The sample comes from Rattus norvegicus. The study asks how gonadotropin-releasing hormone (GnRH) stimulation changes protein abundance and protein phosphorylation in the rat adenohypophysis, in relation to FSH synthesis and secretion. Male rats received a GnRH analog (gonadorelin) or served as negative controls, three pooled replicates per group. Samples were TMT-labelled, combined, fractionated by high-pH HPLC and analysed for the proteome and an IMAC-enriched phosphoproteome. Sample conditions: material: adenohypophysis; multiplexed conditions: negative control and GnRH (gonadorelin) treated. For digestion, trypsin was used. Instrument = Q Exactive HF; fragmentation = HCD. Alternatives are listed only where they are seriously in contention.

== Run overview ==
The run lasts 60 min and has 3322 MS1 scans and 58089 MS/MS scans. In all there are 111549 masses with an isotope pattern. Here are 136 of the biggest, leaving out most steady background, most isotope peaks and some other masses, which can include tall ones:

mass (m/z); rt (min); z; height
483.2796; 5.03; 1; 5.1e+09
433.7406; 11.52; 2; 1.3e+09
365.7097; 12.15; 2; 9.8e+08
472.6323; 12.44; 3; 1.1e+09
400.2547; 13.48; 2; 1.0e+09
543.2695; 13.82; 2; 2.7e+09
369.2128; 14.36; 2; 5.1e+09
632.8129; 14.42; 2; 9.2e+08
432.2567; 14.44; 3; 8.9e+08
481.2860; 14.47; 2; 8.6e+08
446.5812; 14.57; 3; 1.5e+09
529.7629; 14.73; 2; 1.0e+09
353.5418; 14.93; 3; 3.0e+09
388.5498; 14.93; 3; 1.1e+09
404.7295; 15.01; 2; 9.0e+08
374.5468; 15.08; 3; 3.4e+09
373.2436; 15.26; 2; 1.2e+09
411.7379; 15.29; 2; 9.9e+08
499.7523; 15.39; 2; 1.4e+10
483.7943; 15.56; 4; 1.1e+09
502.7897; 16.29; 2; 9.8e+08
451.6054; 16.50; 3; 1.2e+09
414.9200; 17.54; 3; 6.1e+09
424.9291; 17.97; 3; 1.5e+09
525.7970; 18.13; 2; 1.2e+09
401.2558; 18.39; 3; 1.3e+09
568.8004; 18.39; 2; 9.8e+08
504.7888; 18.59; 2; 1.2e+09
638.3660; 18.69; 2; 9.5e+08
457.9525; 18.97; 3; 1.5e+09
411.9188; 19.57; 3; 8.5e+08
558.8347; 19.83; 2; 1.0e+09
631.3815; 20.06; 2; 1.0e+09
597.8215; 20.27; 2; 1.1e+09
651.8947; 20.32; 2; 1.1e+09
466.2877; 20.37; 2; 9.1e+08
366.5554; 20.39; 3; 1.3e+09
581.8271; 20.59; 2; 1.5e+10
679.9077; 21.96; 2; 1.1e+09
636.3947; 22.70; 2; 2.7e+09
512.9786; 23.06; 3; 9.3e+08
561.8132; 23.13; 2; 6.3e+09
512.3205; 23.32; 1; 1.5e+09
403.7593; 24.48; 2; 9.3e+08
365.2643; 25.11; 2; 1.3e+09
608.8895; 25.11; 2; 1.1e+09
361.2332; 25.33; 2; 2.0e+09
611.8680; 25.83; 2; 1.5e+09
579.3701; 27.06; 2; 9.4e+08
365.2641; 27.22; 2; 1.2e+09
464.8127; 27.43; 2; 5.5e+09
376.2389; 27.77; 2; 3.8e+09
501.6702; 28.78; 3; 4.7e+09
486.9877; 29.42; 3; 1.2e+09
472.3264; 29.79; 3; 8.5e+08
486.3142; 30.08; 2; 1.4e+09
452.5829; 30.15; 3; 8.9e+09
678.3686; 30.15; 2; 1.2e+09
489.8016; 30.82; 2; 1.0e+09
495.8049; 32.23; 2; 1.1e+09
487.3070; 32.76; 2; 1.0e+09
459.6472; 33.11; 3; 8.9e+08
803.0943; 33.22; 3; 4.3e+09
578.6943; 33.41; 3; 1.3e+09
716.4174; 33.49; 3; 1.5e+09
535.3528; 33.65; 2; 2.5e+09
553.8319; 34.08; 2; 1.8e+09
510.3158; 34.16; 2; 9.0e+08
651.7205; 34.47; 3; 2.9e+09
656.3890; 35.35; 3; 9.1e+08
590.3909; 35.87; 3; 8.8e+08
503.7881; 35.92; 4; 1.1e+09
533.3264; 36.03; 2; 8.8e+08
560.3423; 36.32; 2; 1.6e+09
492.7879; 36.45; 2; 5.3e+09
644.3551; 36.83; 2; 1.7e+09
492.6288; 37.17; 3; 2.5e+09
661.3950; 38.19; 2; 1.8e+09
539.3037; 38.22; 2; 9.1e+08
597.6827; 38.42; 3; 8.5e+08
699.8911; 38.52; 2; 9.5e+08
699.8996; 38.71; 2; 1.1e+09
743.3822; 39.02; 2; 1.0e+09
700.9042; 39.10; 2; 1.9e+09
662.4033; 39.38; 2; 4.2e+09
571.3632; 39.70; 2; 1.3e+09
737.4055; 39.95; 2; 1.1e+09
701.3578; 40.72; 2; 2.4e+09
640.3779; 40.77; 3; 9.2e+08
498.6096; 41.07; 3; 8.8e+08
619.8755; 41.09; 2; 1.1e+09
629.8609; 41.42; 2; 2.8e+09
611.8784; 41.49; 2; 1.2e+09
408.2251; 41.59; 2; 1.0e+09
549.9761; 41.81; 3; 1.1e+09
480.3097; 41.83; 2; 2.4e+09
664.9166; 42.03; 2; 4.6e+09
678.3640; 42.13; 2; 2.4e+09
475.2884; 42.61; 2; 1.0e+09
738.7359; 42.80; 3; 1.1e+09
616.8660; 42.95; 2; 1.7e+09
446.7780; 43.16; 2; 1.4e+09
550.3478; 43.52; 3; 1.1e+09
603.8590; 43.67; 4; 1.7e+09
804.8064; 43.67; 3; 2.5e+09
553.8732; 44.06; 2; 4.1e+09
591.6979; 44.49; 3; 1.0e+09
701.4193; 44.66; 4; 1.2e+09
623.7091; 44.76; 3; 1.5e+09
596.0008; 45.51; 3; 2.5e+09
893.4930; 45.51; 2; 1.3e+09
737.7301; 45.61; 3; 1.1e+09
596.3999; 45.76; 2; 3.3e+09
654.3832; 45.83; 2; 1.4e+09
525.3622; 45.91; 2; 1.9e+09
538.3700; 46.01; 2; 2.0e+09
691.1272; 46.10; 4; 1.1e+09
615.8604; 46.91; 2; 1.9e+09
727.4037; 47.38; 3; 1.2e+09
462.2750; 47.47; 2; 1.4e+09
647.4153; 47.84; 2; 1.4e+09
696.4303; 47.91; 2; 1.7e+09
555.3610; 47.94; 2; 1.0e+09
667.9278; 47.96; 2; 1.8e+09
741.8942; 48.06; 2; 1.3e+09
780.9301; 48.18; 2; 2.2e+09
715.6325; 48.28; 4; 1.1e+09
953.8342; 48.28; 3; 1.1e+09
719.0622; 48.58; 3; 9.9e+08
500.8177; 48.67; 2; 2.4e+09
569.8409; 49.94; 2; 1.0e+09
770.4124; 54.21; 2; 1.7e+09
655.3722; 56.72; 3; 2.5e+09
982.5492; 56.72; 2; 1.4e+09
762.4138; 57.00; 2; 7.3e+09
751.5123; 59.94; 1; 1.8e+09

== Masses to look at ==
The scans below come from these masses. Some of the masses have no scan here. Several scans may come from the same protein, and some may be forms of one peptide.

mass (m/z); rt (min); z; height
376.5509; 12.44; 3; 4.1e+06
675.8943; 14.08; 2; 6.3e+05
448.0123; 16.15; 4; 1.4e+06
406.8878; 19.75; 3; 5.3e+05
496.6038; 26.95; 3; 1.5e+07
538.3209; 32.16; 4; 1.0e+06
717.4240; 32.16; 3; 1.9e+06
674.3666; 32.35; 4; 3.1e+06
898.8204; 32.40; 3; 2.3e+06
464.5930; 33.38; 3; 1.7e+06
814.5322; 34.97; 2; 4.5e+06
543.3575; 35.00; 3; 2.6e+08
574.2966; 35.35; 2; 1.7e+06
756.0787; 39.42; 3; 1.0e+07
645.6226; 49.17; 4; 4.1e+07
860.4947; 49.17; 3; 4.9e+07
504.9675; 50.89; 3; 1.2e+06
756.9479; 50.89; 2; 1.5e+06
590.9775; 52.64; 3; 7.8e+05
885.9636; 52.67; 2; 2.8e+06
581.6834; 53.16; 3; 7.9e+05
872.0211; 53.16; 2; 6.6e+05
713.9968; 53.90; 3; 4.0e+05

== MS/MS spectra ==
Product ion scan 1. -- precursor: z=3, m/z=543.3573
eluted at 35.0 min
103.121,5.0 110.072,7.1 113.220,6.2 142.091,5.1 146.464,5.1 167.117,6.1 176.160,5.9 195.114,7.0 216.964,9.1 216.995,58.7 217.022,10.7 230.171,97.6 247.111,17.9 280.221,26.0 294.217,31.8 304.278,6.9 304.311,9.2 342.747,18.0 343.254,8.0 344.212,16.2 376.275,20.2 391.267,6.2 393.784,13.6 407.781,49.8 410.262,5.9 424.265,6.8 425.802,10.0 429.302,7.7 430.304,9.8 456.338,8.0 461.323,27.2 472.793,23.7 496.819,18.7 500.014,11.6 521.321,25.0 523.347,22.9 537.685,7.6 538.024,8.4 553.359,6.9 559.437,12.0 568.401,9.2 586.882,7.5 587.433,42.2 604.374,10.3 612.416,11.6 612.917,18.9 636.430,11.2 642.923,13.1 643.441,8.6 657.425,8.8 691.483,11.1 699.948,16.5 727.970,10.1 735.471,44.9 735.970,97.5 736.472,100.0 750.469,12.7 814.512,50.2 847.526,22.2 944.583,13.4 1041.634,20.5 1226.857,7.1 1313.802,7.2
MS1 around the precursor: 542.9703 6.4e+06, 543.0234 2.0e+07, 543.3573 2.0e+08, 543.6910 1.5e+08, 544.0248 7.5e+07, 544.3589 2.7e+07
Top hit: [+229.1629]-K[+229.1629]PPPNLFK[+229.1629]
Confidence: 0.99
Assignments: 230.17: cleaved tag | 294.22: b1^2 | 342.75: b2^2 | 376.28: y1 | 391.27: b3^2 | 424.27: y5^2 | 472.79: y6^2 | 496.82: b5^2 | 521.32: y7^2 | 523.35: y2 | 537.69: prec-17^3 | 538.02: prec-17^3 M+1 | 553.36: b6^2 | 559.44: a1 | 587.43: b1 | 636.43: y3 | 750.47: y4 | 847.53: y5 | 944.58: y6 | 1041.63: y7

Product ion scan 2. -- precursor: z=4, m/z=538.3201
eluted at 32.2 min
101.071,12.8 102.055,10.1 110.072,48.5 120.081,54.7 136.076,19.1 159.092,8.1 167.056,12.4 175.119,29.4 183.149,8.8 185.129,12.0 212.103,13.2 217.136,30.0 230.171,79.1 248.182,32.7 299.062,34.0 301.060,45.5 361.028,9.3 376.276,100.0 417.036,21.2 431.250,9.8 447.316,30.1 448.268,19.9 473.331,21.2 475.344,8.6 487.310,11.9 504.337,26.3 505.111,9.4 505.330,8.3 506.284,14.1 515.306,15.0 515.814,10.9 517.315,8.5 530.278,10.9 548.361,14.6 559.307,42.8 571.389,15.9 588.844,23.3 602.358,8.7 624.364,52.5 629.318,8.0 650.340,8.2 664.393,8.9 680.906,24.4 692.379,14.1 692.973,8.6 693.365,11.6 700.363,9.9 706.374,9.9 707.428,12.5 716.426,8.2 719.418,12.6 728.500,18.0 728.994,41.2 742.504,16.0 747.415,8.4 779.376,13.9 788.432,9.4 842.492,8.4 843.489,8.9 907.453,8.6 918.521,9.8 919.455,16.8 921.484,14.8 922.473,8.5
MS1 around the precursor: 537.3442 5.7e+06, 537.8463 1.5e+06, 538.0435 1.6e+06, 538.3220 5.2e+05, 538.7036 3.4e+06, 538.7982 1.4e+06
Top hit: [+229.1629]-QK[+229.1629]QDAFALASQQK[+229.1629]
Confidence: 0.99
Assignments: 101.07: imm Q | 120.08: imm F | 230.17: cleaved tag | 376.28: y1 | 487.31: y2-17 | 504.34: y2 | 515.31: b5^2 | 588.84: b6^2 | 624.36: b7^2 | 680.91: b8^2 | 707.43: b9-18^2 | 716.43: b9^2 | 719.42: y4

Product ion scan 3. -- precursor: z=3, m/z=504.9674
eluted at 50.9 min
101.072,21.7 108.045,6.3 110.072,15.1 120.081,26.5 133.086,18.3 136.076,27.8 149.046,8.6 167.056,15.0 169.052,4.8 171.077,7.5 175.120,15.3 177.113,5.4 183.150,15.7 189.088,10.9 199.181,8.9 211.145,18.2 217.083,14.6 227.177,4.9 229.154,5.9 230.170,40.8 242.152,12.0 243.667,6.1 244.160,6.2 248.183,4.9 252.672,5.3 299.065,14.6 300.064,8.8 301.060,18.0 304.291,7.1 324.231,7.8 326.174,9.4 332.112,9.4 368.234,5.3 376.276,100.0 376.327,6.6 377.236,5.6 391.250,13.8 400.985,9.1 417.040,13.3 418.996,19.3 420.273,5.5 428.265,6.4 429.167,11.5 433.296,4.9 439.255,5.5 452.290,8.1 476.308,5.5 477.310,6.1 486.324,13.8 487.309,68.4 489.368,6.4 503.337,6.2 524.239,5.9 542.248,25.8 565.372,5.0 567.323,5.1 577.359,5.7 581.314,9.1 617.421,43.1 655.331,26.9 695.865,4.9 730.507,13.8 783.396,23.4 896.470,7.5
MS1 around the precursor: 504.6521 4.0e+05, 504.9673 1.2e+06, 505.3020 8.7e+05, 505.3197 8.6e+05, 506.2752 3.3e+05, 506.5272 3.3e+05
Top hit: TDDPLLQLLQK[+229.1629]
Confidence: 0.99
Assignments: 101.07: imm Q | 183.15: int. PL-28 | 189.09: a2 | 199.18: int. LL-28 | 211.15: int. PL | 217.08: b2 | 227.18: int. LL | 230.17: cleaved tag | 242.15: int. LQ | 244.16: y2-17^2 | 252.67: y2^2 | 324.23: int. PLL | 326.17: int. DPL | 332.11: b3 | 376.28: y1 | 429.17: b4 | 439.26: int. DPLL | 452.29: int. PLLQ | 486.32: y6^2 | 487.31: y2-17 | 524.24: b5-18 | 542.25: b5 | 565.37: int. PLLQL | 617.42: y3 | 655.33: b6 | 730.51: y4 | 783.40: b7 | 896.47: b8

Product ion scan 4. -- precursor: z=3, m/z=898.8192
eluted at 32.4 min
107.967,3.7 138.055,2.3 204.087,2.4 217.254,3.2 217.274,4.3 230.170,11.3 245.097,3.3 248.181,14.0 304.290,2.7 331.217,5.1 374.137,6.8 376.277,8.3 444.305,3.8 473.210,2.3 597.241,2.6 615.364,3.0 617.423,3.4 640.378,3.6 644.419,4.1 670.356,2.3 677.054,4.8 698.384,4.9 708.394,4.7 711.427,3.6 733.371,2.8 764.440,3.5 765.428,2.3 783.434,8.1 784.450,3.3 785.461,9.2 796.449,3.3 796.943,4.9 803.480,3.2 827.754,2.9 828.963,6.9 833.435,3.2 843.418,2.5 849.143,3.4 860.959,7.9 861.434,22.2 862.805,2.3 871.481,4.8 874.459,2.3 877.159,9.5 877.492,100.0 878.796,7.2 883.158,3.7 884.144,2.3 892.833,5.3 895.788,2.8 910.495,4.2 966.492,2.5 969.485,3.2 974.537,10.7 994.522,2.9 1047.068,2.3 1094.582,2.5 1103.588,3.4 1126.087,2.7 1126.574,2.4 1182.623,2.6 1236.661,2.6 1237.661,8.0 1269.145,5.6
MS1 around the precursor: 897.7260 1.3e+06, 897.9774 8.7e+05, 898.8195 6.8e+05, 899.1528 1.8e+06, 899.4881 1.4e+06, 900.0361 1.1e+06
Top hit: [+229.1629]-TITVSQDEGVRPSTTM[+15.9949]EGLAK[+229.1629]
Confidence: 0.90
Assignments: 230.17: cleaved tag | 331.22: b1 | 376.28: y1 | 444.31: b2 | 617.42: y4 | 644.42: b4 | 708.39: b11^2 | 764.44: y13-64^2 | 796.45: y13^2 | 828.96: y14-64^2 | 860.96: y14^2 | 877.49: prec-64^3 | 892.83: prec-18^3 | 966.49: b16-17^2 | 974.54: b7 | 1103.59: b8 | 1126.09: y19^2 | 1182.62: y9

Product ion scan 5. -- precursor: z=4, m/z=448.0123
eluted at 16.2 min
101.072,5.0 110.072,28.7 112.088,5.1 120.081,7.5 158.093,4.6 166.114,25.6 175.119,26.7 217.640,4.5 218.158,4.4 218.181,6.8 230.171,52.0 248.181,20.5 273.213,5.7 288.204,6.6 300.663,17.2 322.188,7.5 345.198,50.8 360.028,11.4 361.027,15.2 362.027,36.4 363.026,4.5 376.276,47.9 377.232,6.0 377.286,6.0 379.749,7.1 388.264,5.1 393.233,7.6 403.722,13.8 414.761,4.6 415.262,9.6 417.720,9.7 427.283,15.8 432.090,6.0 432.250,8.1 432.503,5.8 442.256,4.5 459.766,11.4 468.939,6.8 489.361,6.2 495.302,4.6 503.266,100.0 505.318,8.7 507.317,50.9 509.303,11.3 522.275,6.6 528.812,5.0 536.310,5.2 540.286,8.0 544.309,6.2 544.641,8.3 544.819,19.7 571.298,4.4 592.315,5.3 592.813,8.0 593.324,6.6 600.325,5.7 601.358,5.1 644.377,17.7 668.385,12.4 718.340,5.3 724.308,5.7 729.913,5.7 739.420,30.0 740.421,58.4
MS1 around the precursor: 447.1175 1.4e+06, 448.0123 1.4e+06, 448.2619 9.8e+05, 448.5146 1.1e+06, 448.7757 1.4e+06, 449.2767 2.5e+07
Top hit: [+229.1629]-GK[+229.1629]NC[+57.0215]VAIAADRR
Confidence: 0.90
Assignments: 112.09: imm R-17 | 158.09: y1-17 | 166.11: y2^2 | 175.12: y1 | 230.17: cleaved tag | 379.75: b3^2 | 459.77: b4^2 | 509.30: b5^2 | 536.31: b6-17^2 | 544.82: b6^2 | 571.30: y5-17 | 601.36: b7^2 | 729.91: b10^2

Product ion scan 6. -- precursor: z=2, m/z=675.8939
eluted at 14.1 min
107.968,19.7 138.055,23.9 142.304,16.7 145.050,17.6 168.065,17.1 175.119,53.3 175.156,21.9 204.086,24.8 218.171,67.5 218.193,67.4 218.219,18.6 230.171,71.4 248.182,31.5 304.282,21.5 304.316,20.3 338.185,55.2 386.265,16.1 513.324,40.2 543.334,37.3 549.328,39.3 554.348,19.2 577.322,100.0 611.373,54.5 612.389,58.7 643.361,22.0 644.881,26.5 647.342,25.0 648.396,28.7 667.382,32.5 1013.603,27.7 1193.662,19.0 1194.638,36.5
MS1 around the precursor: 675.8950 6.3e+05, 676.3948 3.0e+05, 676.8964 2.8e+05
Top hit: no confident match

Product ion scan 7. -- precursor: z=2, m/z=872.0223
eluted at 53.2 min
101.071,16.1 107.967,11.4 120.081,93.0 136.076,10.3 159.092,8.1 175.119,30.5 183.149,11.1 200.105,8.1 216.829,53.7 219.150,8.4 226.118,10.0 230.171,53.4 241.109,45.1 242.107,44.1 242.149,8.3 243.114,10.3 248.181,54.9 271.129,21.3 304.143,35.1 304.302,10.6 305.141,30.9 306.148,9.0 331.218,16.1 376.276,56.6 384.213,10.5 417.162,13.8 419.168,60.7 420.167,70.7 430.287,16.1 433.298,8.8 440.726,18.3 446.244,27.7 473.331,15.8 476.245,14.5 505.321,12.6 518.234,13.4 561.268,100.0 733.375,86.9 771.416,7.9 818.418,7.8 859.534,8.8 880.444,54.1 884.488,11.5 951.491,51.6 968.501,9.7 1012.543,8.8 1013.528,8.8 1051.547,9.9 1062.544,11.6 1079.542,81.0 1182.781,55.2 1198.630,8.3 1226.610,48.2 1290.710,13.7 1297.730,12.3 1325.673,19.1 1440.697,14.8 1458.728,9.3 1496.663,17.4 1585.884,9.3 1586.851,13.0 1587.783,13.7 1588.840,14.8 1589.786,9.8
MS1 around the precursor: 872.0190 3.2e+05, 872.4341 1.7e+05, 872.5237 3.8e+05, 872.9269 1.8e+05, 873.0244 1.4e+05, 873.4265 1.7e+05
Top hit: [+229.1629]-TDDPLLQLLQ[+0.9840]K[+229.1629]
Confidence: 0.98
Assignments: 101.07: imm Q | 230.17: cleaved tag | 331.22: b1 | 376.28: y1 | 446.24: b2 | 505.32: y2 | 561.27: b3 | 771.42: b5 | 859.53: y5 | 884.49: b6 | 1012.54: b7 | 1182.78: y8

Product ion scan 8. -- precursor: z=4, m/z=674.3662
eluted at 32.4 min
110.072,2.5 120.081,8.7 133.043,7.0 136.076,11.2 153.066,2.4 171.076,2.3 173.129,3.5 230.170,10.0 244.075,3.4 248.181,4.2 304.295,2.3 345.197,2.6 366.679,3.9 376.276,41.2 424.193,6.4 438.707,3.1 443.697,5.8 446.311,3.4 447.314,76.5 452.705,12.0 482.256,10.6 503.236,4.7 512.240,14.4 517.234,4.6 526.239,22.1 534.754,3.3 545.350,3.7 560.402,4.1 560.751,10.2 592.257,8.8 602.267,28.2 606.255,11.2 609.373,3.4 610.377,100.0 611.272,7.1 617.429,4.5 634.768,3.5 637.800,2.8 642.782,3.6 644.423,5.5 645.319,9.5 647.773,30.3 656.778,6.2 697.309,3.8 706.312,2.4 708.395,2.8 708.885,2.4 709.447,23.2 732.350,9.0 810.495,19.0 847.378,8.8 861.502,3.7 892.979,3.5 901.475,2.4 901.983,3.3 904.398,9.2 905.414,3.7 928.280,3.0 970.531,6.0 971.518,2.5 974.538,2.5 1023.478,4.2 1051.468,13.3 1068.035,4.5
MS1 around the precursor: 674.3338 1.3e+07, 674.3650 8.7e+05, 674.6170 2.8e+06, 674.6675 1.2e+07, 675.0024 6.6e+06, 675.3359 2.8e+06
The same neutral mass as scan 4, at another charge and at about the same time. The peaks in common include that scan's b4, b7, b11^2, y1 and y4.
Top hit: [+229.1629]-TITVSQDEGVRPSTTM[+15.9949]EGLAK[+229.1629]
Confidence: 0.90
Assignments: 230.17: cleaved tag | 376.28: y1 | 447.31: y2 | 545.35: b3 | 560.40: y3 | 617.43: y4 | 644.42: b4 | 708.40: b11^2 | 892.98: b15-17^2 | 901.48: b15^2 | 901.98: b15^2 M+1 | 974.54: b7 | 1068.04: b18^2

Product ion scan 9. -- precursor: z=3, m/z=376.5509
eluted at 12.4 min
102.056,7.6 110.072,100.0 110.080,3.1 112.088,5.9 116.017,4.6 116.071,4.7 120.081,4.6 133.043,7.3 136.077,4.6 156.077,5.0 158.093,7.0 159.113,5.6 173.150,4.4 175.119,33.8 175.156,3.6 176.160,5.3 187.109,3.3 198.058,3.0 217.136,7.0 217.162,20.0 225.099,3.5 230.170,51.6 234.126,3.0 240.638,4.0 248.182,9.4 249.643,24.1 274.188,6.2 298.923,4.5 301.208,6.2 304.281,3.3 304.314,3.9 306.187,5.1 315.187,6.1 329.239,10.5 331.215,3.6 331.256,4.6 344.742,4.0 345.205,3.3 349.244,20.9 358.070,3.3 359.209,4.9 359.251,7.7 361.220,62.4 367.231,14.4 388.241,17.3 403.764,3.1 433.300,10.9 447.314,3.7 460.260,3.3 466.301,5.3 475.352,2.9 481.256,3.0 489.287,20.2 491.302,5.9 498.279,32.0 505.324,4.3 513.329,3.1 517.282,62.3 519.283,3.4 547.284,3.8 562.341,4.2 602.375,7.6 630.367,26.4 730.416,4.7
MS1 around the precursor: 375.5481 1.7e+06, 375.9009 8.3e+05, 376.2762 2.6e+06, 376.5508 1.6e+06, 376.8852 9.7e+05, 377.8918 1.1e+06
Top hit: [+229.1629]-ASELHSVR
Confidence: 0.99
Assignments: 102.06: imm E | 110.07: imm H | 112.09: imm R-17 | 158.09: y1-17 | 159.11: int. SV-28 | 175.12: y1 | 187.11: int. SV | 225.10: int. HS | 230.17: cleaved tag | 240.64: y4-18^2 | 249.64: y4^2 | 274.19: y2 | 301.21: b1 | 306.19: y5^2 | 361.22: y3 | 388.24: b2 | 481.26: y4-17 | 489.29: a3 | 498.28: y4 | 517.28: b3 | 602.38: a4 | 630.37: b4

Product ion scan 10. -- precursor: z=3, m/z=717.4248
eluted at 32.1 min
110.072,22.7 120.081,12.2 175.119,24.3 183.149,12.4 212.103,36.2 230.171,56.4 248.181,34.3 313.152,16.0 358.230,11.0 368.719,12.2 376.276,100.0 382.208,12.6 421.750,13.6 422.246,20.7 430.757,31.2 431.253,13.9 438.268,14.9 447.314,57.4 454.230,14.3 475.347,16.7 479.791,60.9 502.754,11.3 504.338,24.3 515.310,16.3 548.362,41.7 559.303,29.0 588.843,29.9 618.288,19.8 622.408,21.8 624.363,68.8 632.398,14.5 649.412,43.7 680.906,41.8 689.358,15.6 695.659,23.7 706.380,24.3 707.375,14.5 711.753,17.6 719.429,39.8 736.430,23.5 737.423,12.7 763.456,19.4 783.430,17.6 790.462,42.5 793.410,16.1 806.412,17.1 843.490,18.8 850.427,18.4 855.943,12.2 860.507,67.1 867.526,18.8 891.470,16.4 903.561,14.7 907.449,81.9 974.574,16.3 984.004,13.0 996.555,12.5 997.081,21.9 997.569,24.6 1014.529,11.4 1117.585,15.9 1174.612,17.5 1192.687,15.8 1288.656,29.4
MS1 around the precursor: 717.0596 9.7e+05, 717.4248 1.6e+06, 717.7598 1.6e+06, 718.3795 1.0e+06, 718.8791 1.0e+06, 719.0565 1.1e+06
The same neutral mass as scan 2, in a different charge state and at about the same time. Shared peaks include that scan's b5^2, b6^2, b7^2, b8^2, y1, y2 and y4.
Top hit: [+229.1629]-QK[+229.1629]QDAFALASQQK[+229.1629]
Confidence: 0.99
Assignments: 120.08: imm F | 230.17: cleaved tag | 358.23: b1 | 376.28: y1 | 479.79: b4^2 | 504.34: y2 | 515.31: b5^2 | 588.84: b6^2 | 624.36: b7^2 | 632.40: y3 | 680.91: b8^2 | 711.75: prec-17^3 | 719.43: y4 | 790.46: y5 | 903.56: y6 | 974.57: y7 | 1192.69: y9

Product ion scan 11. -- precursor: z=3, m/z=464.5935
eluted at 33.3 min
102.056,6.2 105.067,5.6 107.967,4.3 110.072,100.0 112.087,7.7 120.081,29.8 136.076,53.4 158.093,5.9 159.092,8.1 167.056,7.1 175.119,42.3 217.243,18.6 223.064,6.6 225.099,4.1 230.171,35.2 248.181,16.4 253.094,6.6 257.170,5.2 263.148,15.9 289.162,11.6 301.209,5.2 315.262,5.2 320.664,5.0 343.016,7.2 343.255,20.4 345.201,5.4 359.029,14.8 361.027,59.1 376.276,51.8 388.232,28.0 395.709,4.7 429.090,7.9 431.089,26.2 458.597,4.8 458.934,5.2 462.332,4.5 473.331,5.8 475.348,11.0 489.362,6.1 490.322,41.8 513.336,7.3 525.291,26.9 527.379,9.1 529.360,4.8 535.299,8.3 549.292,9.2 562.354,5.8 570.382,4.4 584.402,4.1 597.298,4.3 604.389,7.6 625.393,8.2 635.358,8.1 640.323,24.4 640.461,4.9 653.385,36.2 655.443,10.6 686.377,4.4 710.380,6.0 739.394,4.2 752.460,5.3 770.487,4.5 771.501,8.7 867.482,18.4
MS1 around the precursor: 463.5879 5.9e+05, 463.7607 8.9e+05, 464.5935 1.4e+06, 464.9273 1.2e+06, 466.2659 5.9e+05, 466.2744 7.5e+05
Top hit: [+229.1629]-IFYVDHVNR
Confidence: 0.99
Assignments: 110.07: imm H | 112.09: imm R-17 | 120.08: imm F | 136.08: imm Y | 158.09: y1-17 | 175.12: y1 | 225.10: int. DH-28 | 230.17: cleaved tag | 253.09: int. DH | 263.15: y4^2 | 289.16: y2 | 315.26: a1 | 320.66: y5^2 | 343.26: b1 | 388.23: y3 | 462.33: a2 | 490.32: b2 | 525.29: y4 | 625.39: a3 | 640.32: y5 | 653.39: b3 | 739.39: y6 | 752.46: b4 | 867.48: b5

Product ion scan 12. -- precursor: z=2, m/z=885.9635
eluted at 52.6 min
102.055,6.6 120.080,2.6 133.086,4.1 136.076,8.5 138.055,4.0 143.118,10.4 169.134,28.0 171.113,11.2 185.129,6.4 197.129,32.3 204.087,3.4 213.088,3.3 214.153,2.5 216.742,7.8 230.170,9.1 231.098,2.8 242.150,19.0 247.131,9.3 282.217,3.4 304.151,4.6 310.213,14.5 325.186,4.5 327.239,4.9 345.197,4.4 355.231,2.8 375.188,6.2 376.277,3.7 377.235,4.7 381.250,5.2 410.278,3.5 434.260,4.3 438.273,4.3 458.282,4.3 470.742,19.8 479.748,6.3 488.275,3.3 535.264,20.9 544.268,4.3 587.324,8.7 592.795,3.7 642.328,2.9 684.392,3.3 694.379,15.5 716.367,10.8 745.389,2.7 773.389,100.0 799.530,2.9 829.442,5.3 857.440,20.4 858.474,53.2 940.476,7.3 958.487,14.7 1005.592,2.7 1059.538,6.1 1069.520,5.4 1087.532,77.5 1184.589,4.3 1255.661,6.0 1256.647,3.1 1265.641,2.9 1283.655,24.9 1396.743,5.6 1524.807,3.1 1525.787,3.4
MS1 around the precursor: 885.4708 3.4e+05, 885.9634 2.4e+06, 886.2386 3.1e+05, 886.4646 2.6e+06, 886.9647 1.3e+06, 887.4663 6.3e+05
Top hit: [+229.1629]-FGPYYTEPVIAGLD
Confidence: 0.99
Assignments: 102.06: imm E | 120.08: imm F | 136.08: imm Y | 230.17: cleaved tag | 242.15: int. IAG | 247.13: y2 | 304.15: y3 | 310.21: int. PVI | 375.19: y4 | 377.24: b1 | 381.25: int. PVIA | 434.26: b2 | 438.27: int. PVIAG | 488.28: y5 | 684.39: y7 | 694.38: b4 | 829.44: a5 | 857.44: b5 | 940.48: b6-18 | 958.49: b6 | 1059.54: y10-18 | 1069.52: b7-18 | 1087.53: b7 | 1184.59: b8 | 1255.66: a9 | 1265.64: b9-18 | 1283.66: b9 | 1396.74: b10 | 1524.81: b12

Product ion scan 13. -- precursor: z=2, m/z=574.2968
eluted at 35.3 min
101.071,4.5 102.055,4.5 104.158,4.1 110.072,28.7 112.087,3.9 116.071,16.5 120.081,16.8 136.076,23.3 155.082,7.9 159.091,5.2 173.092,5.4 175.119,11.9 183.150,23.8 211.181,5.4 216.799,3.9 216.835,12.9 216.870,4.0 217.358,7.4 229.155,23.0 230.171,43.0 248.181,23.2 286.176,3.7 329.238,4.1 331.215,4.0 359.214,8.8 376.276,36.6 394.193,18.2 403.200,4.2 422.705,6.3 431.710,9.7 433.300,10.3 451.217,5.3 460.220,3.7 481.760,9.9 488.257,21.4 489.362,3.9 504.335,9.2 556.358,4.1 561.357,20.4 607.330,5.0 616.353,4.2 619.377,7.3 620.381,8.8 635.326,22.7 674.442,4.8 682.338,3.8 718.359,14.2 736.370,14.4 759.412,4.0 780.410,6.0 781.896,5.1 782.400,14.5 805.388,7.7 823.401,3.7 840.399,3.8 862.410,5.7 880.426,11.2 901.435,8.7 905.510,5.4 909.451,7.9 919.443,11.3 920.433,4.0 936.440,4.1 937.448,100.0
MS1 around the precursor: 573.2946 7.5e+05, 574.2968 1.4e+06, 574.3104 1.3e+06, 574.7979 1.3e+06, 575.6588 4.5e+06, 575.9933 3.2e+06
Top hit: unassigned

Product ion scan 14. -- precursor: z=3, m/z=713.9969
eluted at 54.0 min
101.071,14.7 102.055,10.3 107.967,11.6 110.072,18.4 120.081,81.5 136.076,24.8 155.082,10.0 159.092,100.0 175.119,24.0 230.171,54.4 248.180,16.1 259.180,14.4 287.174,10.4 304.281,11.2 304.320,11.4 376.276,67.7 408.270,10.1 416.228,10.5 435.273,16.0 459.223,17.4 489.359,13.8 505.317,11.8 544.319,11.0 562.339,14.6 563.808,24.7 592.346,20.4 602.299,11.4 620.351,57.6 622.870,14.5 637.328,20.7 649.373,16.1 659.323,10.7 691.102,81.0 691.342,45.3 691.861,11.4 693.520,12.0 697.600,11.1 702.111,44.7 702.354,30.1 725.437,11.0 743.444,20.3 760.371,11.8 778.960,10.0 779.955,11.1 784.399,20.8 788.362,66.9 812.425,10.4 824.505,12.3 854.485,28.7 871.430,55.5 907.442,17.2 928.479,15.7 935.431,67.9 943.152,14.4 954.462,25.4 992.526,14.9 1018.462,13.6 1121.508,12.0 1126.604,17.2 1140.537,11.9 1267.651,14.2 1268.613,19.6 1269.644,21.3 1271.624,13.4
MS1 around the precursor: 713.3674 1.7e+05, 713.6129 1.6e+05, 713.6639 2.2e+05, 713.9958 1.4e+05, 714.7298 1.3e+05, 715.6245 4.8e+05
Top hit: [+229.1629]-QEDGEFWM[+15.9949]SFSDFLR as its M+1 isotope
Confidence: 0.99
Assignments: 101.07: imm Q | 102.06: imm E | 120.08: imm F | 159.09: imm W | 175.12: y1 | 230.17: cleaved tag | 435.27: y3 | 602.30: b3 | 637.33: y5 | 659.32: b4 | 760.37: a5 | 784.40: y6 | 788.36: b5 | 871.43: y7 | 907.44: a6 | 935.43: b6 | 954.46: y8-64 | 1018.46: y8 | 1121.51: b7

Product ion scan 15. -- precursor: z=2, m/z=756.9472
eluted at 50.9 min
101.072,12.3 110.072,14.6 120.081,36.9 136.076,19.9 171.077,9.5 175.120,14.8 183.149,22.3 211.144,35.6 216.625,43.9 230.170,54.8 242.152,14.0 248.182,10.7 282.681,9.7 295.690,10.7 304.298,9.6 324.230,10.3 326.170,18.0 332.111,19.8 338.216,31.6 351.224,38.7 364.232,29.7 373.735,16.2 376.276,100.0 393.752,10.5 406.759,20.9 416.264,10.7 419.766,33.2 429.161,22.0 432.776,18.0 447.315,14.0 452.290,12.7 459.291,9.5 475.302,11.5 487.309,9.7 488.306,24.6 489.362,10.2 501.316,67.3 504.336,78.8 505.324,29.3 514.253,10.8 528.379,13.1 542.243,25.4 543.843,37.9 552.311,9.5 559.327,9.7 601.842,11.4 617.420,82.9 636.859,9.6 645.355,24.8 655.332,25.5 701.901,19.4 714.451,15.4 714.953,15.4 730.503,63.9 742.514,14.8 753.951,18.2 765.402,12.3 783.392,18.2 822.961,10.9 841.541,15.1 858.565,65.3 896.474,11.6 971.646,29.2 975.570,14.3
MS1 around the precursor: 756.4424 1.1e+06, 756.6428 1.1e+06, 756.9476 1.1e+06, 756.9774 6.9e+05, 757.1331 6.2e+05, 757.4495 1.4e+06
Same neutral mass as scan 3, in a different charge state and at about the same time. Shared peaks include that scan's b4, b5, b6, b7, b8, y1, y3 and y4.
Top hit: TDDPLLQLLQK[+229.1629]
Confidence: 0.99
Assignments: 101.07: imm Q | 230.17: cleaved tag | 324.23: int. PLL | 326.17: int. DPL | 332.11: b3 | 376.28: y1 | 429.16: b4 | 452.29: int. PLLQ | 487.31: y2-17 | 504.34: y2 | 514.25: a5 | 542.24: b5 | 617.42: y3 | 655.33: b6 | 730.50: y4 | 783.39: b7 | 841.54: y5-17 | 858.57: y5 | 896.47: b8 | 971.65: y6

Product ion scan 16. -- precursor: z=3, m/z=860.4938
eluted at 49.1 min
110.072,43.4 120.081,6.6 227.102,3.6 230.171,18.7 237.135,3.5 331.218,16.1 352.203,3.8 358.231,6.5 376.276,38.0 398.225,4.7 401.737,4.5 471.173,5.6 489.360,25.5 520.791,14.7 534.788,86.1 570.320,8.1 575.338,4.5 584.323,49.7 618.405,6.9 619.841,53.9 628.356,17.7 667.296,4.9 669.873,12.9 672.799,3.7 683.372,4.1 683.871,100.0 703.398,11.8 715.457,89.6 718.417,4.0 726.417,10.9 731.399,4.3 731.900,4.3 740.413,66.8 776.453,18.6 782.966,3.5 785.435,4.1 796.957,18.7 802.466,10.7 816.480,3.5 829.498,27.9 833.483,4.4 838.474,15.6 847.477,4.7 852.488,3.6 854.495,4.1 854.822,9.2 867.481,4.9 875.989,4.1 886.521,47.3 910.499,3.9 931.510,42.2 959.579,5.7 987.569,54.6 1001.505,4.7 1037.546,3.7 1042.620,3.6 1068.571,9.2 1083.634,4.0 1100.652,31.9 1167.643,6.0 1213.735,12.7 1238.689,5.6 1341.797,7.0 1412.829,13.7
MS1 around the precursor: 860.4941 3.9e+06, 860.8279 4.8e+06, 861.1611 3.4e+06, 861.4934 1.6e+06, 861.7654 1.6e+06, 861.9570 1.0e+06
Top hit: [+229.1629]-TPFQVEHVAQLLTGNPELK[+229.1629]
Confidence: 0.99
Assignments: 110.07: imm H | 120.08: imm F | 227.10: int. PE | 230.17: cleaved tag | 237.14: int. HV | 331.22: b1 | 358.23: y4^2 | 376.28: y1 | 489.36: y2 | 534.79: b7^2 | 575.34: b3 | 584.32: b8^2 | 618.41: y3 | 619.84: b9^2 | 683.87: b10^2 | 703.40: b4 | 715.46: y4 | 731.90: b11-17^2 | 740.41: b11^2 | 785.44: b5-17 | 796.96: b12^2 | 802.47: b5 | 829.50: y5 | 838.47: b13-18^2 | 847.48: b13^2 | 854.50: prec-18^3 | 854.82: prec-17^3 | 867.48: b14-17^2 | 875.99: b14^2 | 886.52: y6 | 931.51: b6 | 987.57: y7 | 1037.55: b17-17^2 | 1068.57: b7 | 1083.63: y8-17 | 1100.65: y8 | 1167.64: b8 | 1213.74: y9 | 1341.80: y10 | 1412.83: y11

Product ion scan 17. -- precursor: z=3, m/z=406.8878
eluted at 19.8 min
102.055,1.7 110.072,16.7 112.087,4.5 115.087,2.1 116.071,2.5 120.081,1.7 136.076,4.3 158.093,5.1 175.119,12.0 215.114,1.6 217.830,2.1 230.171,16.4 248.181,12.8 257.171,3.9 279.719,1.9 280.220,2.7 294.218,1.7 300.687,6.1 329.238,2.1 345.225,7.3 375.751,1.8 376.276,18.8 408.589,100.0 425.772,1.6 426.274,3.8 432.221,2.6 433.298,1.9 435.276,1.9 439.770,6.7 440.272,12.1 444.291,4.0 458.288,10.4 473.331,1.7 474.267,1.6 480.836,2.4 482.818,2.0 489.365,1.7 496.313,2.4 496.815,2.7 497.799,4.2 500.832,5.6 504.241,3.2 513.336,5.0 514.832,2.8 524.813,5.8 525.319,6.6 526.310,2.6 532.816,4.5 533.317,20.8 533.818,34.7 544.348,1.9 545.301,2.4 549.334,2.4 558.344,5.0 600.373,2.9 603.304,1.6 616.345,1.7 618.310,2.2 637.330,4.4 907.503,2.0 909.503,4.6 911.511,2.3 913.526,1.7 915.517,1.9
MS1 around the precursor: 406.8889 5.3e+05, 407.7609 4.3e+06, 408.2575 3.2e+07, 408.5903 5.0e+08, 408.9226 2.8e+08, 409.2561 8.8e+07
Top hit: [+229.1629]-NC[+57.0215]VAIAADR
Confidence: 0.90
Assignments: 112.09: imm R-17 | 158.09: y1-17 | 175.12: y1 | 230.17: cleaved tag | 432.22: y4 | 504.24: b2 | 545.30: y5 | 603.30: b3 | 616.35: y6 | 911.51: b7-18

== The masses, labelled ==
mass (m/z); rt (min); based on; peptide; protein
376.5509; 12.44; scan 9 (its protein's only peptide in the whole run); [+229.1629]-ASELHSVR; Cilia- and flagella-associated protein 410 (A6JK53) (rests on one peptide)
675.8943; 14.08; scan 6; unknown; -
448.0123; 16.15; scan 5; [+229.1629]-GK[+229.1629]NC[+57.0215]VAIAADRR; Psmb3
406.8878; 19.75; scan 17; [+229.1629]-NC[+57.0215]VAIAADR; Psmb3
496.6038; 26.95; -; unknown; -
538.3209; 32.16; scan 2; [+229.1629]-QK[+229.1629]QDAFALASQQK[+229.1629]; Acaa1a (or a close relative)
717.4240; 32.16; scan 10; [+229.1629]-QK[+229.1629]QDAFALASQQK[+229.1629]; Acaa1a (or a close relative)
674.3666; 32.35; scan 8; [+229.1629]-TITVSQDEGVRPSTTM[+15.9949]EGLAK[+229.1629]; Acaa1a (or a close relative)
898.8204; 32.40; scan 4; [+229.1629]-TITVSQDEGVRPSTTM[+15.9949]EGLAK[+229.1629]; Acaa1a (or a close relative)
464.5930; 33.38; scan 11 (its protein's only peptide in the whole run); [+229.1629]-IFYVDHVNR; Hecw2 (rests on one peptide)
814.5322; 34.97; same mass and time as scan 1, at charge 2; [+229.1629]-K[+229.1629]PPPNLFK[+229.1629]; Capn2
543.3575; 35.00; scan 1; [+229.1629]-K[+229.1629]PPPNLFK[+229.1629]; Capn2
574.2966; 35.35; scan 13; unknown; -
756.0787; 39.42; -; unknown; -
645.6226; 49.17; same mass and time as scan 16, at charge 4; [+229.1629]-TPFQVEHVAQLLTGNPELK[+229.1629]; Dcps
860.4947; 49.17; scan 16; [+229.1629]-TPFQVEHVAQLLTGNPELK[+229.1629]; Dcps
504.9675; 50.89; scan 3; TDDPLLQLLQK[+229.1629]; Dcps
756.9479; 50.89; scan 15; TDDPLLQLLQK[+229.1629]; Dcps
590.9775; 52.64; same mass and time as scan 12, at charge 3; [+229.1629]-FGPYYTEPVIAGLD; Psmb3
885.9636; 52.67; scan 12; [+229.1629]-FGPYYTEPVIAGLD; Psmb3
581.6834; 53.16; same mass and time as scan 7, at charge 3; [+229.1629]-TDDPLLQLLQ[+0.9840]K[+229.1629]; Dcps
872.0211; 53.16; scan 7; [+229.1629]-TDDPLLQLLQ[+0.9840]K[+229.1629]; Dcps
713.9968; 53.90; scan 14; [+229.1629]-QEDGEFWM[+15.9949]SFSDFLR as its M+1 isotope; Capn2

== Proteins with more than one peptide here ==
- Scans 1 and 14: 2 peptides of Calpain-2 catalytic subunit (Capn2, Q07009). These scans cover residues 219-226 and 319-333 of its 700 residues.
- Scans 2, 4, 8 and 10: 2 peptides of 3-ketoacyl-CoA thiolase A, peroxisomal (Acaa1a, P21775). These scans cover residues 207-219 and 249-269 of its 434 residues. Each could also come from a close relative.
- Scans 3, 7, 15 and 16: 2 peptides of m7GpppX diphosphatase (Dcps, Q8K4F7). These scans cover residues 86-104 and 322-332 of its 336 residues.
- Scans 5, 12 and 17: 3 peptides of Proteasome subunit beta type-3 (Psmb3, P40112). These scans cover residues 16-27 and 100-113 of its 205 residues.